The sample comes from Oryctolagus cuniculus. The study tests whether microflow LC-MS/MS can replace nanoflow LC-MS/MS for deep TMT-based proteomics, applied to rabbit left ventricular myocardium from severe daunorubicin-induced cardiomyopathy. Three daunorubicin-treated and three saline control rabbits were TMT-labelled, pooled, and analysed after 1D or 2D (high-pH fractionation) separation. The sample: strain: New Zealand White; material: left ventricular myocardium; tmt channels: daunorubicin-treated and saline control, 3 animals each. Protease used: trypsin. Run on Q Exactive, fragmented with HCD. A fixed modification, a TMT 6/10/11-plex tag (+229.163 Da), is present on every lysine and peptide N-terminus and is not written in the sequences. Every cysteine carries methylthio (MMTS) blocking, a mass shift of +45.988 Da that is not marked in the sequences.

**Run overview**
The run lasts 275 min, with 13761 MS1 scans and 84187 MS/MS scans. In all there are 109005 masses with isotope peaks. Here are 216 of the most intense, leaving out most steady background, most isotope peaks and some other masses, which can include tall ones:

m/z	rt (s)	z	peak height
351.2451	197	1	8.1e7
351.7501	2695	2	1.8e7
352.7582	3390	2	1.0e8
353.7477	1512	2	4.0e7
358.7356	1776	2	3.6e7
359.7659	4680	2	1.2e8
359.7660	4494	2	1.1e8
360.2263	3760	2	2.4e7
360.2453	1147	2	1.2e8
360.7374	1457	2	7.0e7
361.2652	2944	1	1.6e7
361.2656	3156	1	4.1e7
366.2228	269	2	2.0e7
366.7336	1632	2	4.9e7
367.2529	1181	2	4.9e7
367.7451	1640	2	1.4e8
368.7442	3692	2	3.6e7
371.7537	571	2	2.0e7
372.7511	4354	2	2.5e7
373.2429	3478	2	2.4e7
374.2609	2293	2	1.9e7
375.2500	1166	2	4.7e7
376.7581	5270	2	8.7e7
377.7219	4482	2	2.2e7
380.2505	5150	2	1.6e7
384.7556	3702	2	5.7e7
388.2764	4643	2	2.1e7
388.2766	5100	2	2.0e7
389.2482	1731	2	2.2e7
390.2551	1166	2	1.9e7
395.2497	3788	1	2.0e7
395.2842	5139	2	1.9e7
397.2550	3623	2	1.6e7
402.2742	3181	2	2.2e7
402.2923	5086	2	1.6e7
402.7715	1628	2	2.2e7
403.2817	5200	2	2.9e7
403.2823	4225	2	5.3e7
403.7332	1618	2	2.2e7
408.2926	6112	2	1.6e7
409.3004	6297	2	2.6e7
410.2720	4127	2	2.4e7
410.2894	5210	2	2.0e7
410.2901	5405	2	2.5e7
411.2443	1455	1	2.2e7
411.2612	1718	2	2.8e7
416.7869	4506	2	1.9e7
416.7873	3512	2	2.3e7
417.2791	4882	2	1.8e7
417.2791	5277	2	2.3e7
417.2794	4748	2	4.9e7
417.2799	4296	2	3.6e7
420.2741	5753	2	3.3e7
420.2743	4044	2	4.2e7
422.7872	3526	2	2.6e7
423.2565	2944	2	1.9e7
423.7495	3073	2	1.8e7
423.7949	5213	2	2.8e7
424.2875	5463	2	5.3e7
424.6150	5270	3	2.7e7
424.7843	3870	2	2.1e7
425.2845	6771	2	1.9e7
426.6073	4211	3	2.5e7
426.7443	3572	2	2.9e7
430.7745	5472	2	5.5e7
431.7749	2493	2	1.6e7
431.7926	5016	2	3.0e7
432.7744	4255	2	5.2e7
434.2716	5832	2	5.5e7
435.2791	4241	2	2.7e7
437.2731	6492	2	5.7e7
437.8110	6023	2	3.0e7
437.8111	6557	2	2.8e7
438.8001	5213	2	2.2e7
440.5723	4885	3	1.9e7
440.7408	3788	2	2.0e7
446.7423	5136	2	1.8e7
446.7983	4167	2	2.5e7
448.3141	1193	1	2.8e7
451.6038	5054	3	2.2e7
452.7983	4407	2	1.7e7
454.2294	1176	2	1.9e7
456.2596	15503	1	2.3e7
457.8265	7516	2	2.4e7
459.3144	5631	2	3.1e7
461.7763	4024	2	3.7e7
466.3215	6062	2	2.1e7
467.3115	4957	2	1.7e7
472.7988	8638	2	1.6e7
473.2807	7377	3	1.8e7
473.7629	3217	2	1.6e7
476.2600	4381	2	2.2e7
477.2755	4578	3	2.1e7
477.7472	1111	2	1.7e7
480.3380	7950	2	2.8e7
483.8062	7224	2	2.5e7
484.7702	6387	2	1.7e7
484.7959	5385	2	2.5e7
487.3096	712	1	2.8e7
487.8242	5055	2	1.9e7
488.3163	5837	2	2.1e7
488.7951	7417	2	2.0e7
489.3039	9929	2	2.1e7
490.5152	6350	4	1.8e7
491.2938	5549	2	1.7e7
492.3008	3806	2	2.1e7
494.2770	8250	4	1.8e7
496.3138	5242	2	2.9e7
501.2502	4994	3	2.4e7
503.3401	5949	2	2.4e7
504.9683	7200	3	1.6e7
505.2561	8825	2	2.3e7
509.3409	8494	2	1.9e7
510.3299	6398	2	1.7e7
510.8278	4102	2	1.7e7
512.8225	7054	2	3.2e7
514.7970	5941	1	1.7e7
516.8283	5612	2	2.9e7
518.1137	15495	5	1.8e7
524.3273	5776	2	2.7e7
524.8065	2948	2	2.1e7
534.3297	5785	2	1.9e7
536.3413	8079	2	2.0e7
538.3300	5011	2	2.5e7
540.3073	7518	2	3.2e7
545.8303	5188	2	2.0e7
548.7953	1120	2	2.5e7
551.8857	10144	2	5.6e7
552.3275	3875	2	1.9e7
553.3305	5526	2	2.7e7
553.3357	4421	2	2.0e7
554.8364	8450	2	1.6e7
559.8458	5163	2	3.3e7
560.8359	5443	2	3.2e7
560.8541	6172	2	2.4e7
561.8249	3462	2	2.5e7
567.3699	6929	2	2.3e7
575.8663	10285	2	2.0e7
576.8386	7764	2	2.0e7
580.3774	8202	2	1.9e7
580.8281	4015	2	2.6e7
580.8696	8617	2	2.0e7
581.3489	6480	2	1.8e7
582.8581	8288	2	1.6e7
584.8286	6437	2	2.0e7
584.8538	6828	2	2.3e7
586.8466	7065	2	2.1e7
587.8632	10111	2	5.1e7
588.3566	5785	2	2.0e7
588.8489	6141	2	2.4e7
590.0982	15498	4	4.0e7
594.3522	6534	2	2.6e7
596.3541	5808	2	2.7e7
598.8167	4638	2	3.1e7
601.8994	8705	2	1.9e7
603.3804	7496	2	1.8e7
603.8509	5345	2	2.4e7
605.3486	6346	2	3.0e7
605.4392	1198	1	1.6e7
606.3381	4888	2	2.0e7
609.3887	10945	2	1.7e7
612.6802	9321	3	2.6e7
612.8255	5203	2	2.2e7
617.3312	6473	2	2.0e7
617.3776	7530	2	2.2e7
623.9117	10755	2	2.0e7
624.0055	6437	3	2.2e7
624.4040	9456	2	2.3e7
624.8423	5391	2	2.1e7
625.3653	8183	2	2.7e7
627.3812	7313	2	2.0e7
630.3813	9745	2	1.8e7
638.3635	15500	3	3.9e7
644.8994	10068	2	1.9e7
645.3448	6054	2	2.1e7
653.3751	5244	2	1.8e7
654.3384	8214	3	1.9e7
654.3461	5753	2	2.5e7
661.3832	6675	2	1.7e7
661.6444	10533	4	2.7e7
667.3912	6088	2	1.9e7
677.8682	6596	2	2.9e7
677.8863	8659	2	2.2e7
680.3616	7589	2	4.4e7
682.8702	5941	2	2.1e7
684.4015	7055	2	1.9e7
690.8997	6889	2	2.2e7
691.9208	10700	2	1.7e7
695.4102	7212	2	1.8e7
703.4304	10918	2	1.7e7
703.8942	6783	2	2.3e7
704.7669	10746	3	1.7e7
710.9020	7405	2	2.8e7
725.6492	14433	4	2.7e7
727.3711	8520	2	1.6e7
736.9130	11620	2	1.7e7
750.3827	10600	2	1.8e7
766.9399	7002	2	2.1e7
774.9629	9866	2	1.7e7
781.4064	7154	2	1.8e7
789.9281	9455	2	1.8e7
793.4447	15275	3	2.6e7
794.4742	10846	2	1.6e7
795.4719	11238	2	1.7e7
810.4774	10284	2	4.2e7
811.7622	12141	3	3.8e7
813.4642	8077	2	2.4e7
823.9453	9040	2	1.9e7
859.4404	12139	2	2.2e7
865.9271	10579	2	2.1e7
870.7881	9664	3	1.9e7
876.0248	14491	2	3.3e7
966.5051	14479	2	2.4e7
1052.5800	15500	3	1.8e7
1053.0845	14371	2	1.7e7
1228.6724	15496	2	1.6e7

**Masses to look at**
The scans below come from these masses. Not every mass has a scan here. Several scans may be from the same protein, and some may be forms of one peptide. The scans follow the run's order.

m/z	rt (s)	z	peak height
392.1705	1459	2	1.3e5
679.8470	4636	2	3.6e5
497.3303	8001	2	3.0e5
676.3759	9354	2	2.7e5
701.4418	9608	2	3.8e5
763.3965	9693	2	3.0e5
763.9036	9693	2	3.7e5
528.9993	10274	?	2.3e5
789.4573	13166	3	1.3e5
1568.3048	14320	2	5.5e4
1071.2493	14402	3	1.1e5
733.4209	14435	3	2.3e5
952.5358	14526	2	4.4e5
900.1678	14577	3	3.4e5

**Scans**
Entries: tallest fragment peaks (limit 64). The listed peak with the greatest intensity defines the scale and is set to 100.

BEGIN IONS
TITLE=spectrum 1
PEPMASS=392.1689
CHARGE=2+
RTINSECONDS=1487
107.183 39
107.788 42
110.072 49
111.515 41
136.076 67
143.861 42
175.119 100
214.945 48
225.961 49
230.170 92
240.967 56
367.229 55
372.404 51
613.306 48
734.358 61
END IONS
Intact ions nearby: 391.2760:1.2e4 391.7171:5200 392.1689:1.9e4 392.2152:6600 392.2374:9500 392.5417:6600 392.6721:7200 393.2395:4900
Labelled peaks: no ion series assigned
Best hit: not identified

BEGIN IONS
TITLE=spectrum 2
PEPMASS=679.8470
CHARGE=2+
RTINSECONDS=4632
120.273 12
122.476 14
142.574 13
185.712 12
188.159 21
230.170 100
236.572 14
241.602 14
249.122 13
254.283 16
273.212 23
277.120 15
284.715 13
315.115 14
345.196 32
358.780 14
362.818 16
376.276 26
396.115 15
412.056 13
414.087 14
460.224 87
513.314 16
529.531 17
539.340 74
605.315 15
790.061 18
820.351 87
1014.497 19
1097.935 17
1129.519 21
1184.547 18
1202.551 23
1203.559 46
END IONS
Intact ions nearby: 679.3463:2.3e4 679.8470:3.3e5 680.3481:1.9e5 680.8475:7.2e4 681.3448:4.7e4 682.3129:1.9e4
Labelled peaks: y1 +K (376.276); y2 +Y (539.340); y7 (1014.497); b1 +D (345.196); b2 +D (460.224); b6 (820.351); tag ion (230.170)
Best hit: DDTSGDYK
P(correct): 0.95
Next best: -

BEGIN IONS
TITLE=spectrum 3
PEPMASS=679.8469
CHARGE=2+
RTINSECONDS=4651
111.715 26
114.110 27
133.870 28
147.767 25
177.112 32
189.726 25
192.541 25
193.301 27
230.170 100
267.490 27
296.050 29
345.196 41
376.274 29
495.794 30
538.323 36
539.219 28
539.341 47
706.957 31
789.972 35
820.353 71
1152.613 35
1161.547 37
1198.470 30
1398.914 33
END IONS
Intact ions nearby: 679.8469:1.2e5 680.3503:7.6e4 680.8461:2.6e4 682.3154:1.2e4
Same precursor as scan 2 and at about the same time. The peaks in common include that scan's b1, b6, y1 and y2.
Labelled peaks: y1 +K (376.274); y2 +Y (539.341); b1 +D (345.196); b6 (820.353); tag ion (230.170)
Best hit: DDTSGDYK
P(correct): 0.90
Next best: -

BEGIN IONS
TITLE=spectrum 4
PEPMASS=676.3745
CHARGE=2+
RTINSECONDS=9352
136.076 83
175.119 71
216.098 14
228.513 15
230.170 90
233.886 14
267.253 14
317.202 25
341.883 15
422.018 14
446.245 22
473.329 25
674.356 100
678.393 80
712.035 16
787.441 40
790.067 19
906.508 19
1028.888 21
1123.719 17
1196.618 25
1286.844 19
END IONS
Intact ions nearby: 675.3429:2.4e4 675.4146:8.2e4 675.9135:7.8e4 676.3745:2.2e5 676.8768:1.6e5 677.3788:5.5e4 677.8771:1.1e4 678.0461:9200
Labelled peaks: y1 +R (175.119); y5 (678.393); y7 +ID (906.508); b1 +S (317.202); b2 +E (446.245); b4 +ID (674.356); b5 +L (787.441); Imm-Y (136.076); tag ion (230.170)
Best hit: SEIDLYNIR
P(correct): 0.98
Next best: -

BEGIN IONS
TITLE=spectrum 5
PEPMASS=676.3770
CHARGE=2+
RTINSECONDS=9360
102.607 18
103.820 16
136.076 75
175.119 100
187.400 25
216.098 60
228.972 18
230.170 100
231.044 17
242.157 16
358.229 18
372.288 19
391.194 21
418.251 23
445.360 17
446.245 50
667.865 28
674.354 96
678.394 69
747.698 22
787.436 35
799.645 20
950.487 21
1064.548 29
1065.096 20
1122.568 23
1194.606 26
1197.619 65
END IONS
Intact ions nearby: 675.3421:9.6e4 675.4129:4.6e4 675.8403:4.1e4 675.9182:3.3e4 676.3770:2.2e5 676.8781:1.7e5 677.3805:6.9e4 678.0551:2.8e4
The same precursor as scan 4 and at about the same time. Shared peaks include scan 4's b2, b4, b5, y1 and y5.
Labelled peaks: y1 +R (175.119); y5 (678.394); b2 +SE (446.245); b4 +ID (674.354); b5 +L (787.436); b7 +YN (1064.548); a2 (418.251); prec-17^2 (667.865); Imm-Y (136.076); tag ion (230.170)
Best hit: SEIDLYNIR
P(correct): 0.99
Next best: -

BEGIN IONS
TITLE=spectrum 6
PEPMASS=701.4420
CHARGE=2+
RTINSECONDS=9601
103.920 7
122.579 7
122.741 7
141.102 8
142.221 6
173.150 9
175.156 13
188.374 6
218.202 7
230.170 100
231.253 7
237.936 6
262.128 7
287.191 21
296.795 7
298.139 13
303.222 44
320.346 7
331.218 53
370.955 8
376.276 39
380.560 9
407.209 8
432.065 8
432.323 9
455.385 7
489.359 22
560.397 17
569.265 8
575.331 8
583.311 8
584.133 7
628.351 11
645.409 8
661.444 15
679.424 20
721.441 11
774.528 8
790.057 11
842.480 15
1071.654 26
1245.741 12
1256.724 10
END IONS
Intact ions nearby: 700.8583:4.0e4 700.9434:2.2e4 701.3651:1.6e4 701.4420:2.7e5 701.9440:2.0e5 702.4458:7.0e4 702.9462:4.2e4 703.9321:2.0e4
Labelled peaks: y1 +K (376.276); y2 +I (489.359); y3 +A (560.397); y4 +T (661.444); y5 +L (774.528); y8 +PAE (1071.654); b1 +T (331.218); b4 +PAE (628.351); b6 +LT (842.480); a1 (303.222); int. PAE (298.139); int. PAELTA (583.311); tag ion (230.170)
Best hit: TPAELTAIK
P(correct): 0.99
Next best: -

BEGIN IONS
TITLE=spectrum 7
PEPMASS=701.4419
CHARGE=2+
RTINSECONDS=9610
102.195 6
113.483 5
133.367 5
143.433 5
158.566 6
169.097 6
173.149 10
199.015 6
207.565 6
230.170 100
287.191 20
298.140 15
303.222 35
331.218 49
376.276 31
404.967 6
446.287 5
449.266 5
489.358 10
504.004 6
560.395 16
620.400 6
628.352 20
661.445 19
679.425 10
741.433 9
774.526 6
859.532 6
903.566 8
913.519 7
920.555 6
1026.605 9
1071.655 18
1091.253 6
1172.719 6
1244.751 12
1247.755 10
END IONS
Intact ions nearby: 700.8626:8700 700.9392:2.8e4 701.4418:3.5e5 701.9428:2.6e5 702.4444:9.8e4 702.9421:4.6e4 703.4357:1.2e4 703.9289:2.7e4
Same precursor as scan 6 and at about the same time. Shared peaks include scan 6's b1, b4, y1, y2, y3, y4, y5 and y8.
Labelled peaks: y1 +K (376.276); y2 +I (489.358); y3 +A (560.395); y4 +T (661.445); y5 +L (774.526); y6 +E (903.566); y8 +PA (1071.655); b1 +T (331.218); b4 +PAE (628.352); b5 +L (741.433); b7 +TA (913.519); b8 +I (1026.605); a1 (303.222); int. PA (169.097); int. PAE (298.140); tag ion (230.170)
Best hit: TPAELTAIK
P(correct): 0.99
Next best: -

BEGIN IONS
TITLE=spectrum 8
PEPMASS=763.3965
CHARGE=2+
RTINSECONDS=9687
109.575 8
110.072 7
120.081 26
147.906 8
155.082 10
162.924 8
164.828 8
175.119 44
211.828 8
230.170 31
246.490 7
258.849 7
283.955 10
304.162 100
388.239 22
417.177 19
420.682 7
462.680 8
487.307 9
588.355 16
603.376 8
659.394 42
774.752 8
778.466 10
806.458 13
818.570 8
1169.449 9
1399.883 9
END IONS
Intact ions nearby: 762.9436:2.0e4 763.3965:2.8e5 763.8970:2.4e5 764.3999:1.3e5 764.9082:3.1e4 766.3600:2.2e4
Labelled peaks: y1 +R (175.119); y2 +E (304.162); b2 +GT (388.239); b3 +V (487.307); b4 +T (588.355); b5 +A (659.394); b6 +F (806.458); a6 (778.466); int. PG (155.082); int. PGFD (417.177); Imm-F (120.081); tag ion (230.170)
Best hit: GTVTAFPGFDER
P(correct): 0.99
Next best: -

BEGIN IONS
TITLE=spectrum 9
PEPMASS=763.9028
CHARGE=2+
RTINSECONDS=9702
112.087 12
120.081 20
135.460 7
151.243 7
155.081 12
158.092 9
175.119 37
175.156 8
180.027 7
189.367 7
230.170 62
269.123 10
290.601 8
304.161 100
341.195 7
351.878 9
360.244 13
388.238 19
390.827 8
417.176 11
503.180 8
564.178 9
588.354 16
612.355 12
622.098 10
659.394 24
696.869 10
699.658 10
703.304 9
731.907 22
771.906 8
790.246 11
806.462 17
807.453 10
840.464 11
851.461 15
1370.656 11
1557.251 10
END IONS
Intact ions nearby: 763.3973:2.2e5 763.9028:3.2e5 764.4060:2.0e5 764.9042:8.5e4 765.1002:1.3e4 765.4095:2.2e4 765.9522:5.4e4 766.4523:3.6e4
Labelled peaks: y1 +R (175.119); y2 +E (304.161); b2 +GT (388.238); b4 +VT (588.354); b5 +A (659.394); b6 +F (806.462); y1-17 (158.092); y6-17 (703.304); a2 (360.244); int. PG (155.081); int. PGFD (417.176); Imm-R-17 (112.087); Imm-F (120.081); tag ion (230.170)
Best hit: GTVTAFPGFDER with an M+1 precursor
P(correct): 0.99
Next best: -

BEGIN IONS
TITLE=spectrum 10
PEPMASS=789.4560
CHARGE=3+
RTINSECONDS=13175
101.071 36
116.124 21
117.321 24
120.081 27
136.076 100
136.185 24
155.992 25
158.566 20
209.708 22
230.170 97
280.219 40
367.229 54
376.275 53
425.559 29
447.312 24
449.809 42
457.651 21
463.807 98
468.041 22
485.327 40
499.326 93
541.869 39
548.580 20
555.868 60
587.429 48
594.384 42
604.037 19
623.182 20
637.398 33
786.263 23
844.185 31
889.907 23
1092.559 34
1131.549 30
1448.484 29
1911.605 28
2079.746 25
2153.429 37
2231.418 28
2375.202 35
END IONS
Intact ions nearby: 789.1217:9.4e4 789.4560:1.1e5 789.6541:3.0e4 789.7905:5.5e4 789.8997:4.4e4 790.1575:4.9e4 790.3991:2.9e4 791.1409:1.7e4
Labelled peaks: y1 +K (376.275); y2 +A (447.312); y3 +F (594.384); y7 (1092.559); b1 +K (587.429); b4^2 +PLE (463.807); b5^2 +A (499.326); b6^2 +L (555.868); b7^2 +Y (637.398); Imm-F (120.081); Imm-Y (136.076); tag ion (230.170)
Best hit: KPLEALYGYDYFAK with an M+1 precursor
P(correct): 0.99
Next best: -

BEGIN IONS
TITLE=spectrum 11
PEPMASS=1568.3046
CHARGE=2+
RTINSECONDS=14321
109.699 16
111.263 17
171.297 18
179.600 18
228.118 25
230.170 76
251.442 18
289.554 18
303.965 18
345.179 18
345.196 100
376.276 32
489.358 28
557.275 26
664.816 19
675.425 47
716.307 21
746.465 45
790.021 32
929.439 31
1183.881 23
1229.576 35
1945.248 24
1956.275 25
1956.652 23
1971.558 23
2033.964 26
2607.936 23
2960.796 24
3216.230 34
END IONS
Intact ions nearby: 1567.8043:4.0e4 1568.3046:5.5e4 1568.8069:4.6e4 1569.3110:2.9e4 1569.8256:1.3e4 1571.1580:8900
Labelled peaks: y1 +K (376.276); y2 +L (489.358); y4 +GE (675.425); y5 +A (746.465); b1 +D (345.196); b3 +PD (557.275); b7 (929.439); b10 +TAQ (1229.576); tag ion (230.170)
Best hit: DPDSGIDTAQVEQDAQTLFQAGELK with an M+1 precursor
P(correct): 0.90
Next best: -

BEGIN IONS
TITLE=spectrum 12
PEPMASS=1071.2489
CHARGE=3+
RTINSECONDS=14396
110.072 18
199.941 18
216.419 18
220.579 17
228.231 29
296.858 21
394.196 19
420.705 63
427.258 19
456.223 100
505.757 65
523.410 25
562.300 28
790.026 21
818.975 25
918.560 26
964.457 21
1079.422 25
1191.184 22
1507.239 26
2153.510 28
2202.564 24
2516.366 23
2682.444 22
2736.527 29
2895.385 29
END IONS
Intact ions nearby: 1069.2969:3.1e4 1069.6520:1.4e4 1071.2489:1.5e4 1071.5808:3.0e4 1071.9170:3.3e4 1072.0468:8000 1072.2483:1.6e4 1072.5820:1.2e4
Labelled peaks: y6 (918.560); b6^2 (420.705); b7^2 +A (456.223); b8^2 +V (505.757); b9^2 +L (562.300); Imm-H (110.072)
Best hit: TGEGEHAVLLLPGMLGSGETDFGPQLK
P(correct): 0.60
Next best: -

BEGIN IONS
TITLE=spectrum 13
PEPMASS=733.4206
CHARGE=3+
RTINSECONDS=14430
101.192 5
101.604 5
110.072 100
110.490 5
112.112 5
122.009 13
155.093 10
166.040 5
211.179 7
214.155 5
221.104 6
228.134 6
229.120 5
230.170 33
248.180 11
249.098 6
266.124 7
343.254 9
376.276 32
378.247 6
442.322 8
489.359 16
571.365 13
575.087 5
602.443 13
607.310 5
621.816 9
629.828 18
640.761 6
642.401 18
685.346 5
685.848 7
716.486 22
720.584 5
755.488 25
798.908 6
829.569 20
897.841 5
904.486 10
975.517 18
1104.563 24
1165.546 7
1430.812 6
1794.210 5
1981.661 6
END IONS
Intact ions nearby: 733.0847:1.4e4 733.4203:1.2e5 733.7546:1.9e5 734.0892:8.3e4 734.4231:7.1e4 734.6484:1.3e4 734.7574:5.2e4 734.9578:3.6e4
Labelled peaks: y1 +K (376.276); y2 +I (489.359); y3 +L (602.443); y4 +N (716.486); y5 +I (829.569); b1 +L (343.254); b2 +V (442.322); b3 +E (571.365); b4 +A (642.401); b5 +L (755.488); b6 +C (904.486); b7 +A (975.517); b8 +E (1104.563); b10^2 +HQ (685.346); b12^2 +IN (798.908); int. IN (228.134); int. VE (229.120); int. HQ (266.124); Imm-H (110.072); tag ion (230.170); b10^2 M+1 (685.848)
Best hit: LVEALCAEHQINLIK
P(correct): 0.99
Next best: -

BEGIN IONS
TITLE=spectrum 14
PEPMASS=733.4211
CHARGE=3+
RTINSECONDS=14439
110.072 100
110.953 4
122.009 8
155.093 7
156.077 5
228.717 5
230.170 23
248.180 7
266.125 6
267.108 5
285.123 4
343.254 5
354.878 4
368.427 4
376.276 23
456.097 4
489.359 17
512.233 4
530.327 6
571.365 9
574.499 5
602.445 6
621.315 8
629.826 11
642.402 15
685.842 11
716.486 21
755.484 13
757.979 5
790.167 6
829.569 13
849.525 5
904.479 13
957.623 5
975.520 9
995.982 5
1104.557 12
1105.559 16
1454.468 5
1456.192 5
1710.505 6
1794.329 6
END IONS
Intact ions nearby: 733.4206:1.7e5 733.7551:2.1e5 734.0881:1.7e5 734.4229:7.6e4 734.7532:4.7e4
The same precursor as scan 13 and at about the same time. Shared peaks include scan 13's b6, b7, b8, y1, y2, y3, y4 and y5.
Labelled peaks: y1 +K (376.276); y2 +I (489.359); y3 +L (602.445); y4 +N (716.486); y5 +I (829.569); y6 +Q (957.623); b1 +L (343.254); b3 +VE (571.365); b4 +A (642.402); b5 +L (755.484); b6 +C (904.479); b7 +A (975.520); b8 +E (1104.557); b9^2 +H (621.315); int. HQ (266.125); int. EH (267.108); Imm-H (110.072); tag ion (230.170); b8 M+1 (1105.559)
Best hit: LVEALCAEHQINLIK
P(correct): 0.99
Next best: -

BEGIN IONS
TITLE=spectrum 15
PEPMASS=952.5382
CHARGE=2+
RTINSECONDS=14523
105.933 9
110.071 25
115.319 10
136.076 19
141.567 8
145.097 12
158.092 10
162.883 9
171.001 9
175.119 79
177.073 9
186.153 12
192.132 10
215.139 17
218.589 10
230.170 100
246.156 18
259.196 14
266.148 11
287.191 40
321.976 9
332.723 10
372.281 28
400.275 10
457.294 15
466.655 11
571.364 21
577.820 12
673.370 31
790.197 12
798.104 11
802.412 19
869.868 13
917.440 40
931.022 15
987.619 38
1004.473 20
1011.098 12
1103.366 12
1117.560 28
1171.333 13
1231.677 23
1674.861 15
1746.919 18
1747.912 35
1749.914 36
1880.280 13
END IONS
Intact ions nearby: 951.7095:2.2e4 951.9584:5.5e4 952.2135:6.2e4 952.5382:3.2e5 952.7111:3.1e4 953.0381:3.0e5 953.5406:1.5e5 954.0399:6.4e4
Labelled peaks: y1 +R (175.119); y2 +A (246.156); y9 (987.619); y11 +ED (1231.677); b1 +G (287.191); b2 +L (400.275); b3 +G (457.294); b5 +TD (673.370); b6 +E (802.412); b7 +D (917.440); b8 +S (1004.473); b9 +I (1117.560); y1-17 (158.092); a1 (259.196); a2 (372.281); int. LT (215.139); tag ion (230.170)
Best hit: GLGTDEDSILTLLTAR
P(correct): 0.90
Next best: -

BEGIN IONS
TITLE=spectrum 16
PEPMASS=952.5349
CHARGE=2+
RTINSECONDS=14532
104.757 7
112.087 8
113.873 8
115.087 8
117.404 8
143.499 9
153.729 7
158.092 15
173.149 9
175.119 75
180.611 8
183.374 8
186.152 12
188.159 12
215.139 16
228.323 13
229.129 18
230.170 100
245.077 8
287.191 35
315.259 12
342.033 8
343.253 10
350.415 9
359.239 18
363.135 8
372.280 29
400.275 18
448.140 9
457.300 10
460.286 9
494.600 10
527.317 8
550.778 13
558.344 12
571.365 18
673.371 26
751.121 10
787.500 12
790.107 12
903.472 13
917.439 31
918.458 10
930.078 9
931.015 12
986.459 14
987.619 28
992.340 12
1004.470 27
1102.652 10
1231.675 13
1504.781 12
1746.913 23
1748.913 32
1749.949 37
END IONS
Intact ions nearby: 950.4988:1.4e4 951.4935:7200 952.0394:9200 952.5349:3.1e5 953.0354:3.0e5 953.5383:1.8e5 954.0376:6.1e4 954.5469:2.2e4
The same precursor as scan 15 and at about the same time. Recurring here: that scan's b1, b2, b3, b5, b7, b8, y1 and y9.
Labelled peaks: y1 +R (175.119); y4 +LTA (460.286); y7 +LTL (787.500); y9 +SI (987.619); y10 +D (1102.652); y14 (1504.781); b1 +G (287.191); b2 +L (400.275); b3 +G (457.300); b4 +T (558.344); b5 +D (673.371); b7 +ED (917.439); b8 +S (1004.470); y1-17 (158.092); y2-17 (229.129); b8-18 (986.459); a2 (372.280); int. LT (215.139); int. DE (245.077); Imm-R-17 (112.087); tag ion (230.170)
Best hit: GLGTDEDSILTLLTAR
P(correct): 0.99
Next best: -

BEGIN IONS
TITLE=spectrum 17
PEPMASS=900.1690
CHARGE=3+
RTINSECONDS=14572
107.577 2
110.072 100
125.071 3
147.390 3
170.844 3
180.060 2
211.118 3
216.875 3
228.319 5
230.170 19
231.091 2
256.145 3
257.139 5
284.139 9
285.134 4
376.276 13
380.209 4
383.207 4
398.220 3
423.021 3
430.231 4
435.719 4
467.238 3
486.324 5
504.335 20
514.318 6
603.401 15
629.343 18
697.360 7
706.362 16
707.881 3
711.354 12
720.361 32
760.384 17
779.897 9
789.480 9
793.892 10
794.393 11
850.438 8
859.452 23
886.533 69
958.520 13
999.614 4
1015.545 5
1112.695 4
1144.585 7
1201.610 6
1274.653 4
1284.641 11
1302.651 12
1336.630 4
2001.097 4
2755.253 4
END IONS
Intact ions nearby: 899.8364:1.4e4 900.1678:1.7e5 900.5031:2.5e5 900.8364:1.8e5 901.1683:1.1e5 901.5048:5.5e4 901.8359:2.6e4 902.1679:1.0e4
Labelled peaks: y1 +K (376.276); y2 +Q (504.335); y3 +V (603.401); y4 +W (789.480); y5 +P (886.533); y6 +I (999.614); y7 +L (1112.695); b3 +GVQ (514.318); b4 +D (629.343); b5 +M (760.384); b6 +V (859.452); b7 +V (958.520); b8 +G (1015.545); b9 +E (1144.585); b10 +G (1201.610); b11 +T (1302.651); b12^2 +H (720.361); b13^2 +F (793.892); b14^2 +L (850.438); b11-18 (1284.641); b12-18^2 (711.354); a3 (486.324); a11 (1274.653); int. PW-28 (256.145); int. HF-28 (257.139); int. PW (284.139); int. HF (285.134); int. PWV (383.207); int. HFL (398.220); Imm-H (110.072); tag ion (230.170); b13^2 M+1 (794.393)
Best hit: GVQDMVVGEGTHFLIPWVQK
P(correct): 0.99
Next best: -

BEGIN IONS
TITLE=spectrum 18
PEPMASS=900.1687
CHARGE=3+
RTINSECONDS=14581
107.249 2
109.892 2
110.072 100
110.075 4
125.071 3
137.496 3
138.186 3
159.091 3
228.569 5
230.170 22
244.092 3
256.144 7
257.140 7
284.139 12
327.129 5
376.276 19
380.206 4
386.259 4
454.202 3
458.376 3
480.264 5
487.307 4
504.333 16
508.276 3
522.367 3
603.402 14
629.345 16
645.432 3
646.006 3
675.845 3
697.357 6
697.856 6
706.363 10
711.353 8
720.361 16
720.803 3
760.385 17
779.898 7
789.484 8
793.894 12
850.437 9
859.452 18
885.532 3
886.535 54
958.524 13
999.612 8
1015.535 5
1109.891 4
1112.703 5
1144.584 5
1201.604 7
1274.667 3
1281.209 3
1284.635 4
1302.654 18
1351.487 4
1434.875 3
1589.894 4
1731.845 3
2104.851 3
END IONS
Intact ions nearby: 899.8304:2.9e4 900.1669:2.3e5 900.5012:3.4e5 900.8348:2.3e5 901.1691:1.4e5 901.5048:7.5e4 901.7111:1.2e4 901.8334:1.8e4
Same precursor as scan 17 and at about the same time. Recurring here: scan 17's b14^2, y1, y2, y3, y4, y5, y6 and y7.
Labelled peaks: y1 +K (376.276); y2 +Q (504.333); y3 +V (603.402); y4 +W (789.484); y5 +P (886.535); y6 +I (999.612); y7 +L (1112.703); b2 +GV (386.259); b4 +QD (629.345); b5 +M (760.385); b6 +V (859.452); b7 +V (958.524); b8 +G (1015.535); b9 +E (1144.584); b10 +G (1201.604); b11 +T (1302.654); b12^2 +H (720.361); b13^2 +F (793.894); b14^2 +L (850.437); y2-17 (487.307); b11-18 (1284.635); b12-18^2 (711.353); a11 (1274.667); int. QD (244.092); int. PW-28 (256.144); int. PW (284.139); Imm-H (110.072); Imm-W (159.091); tag ion (230.170)
Best hit: GVQDMVVGEGTHFLIPWVQK
P(correct): 0.99
Next best: -

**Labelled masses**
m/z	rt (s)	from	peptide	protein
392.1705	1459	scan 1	unassigned	-
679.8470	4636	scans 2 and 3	DDTSGDYK	ANXA5
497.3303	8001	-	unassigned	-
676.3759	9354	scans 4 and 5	SEIDLYNIR	ANXA5
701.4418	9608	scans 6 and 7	TPAELTAIK	ANXA5
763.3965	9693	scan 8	GTVTAFPGFDER	ANXA5
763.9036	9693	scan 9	GTVTAFPGFDER with an M+1 precursor	ANXA5
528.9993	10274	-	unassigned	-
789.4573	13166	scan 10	KPLEALYGYDYFAK with an M+1 precursor	BPHL
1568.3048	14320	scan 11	DPDSGIDTAQVEQDAQTLFQAGELK with an M+1 precursor	ANXA5
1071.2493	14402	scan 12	TGEGEHAVLLLPGMLGSGETDFGPQLK (uncertain)	BPHL, if the peptide is right
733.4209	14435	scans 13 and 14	LVEALCAEHQINLIK	RPS12
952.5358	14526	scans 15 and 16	GLGTDEDSILTLLTAR	ANXA5
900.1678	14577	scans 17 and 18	GVQDMVVGEGTHFLIPWVQK	PHB1

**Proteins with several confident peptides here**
- Scans 2, 3, 4, 5, 6, 7, 8, 9, 11, 15 and 16: 6 peptides of Annexin (ANXA5, G1TED6). These scans cover residues 7-18, 30-45, 118-126, 162-186, 277-285 and 302-309 of its 321 residues.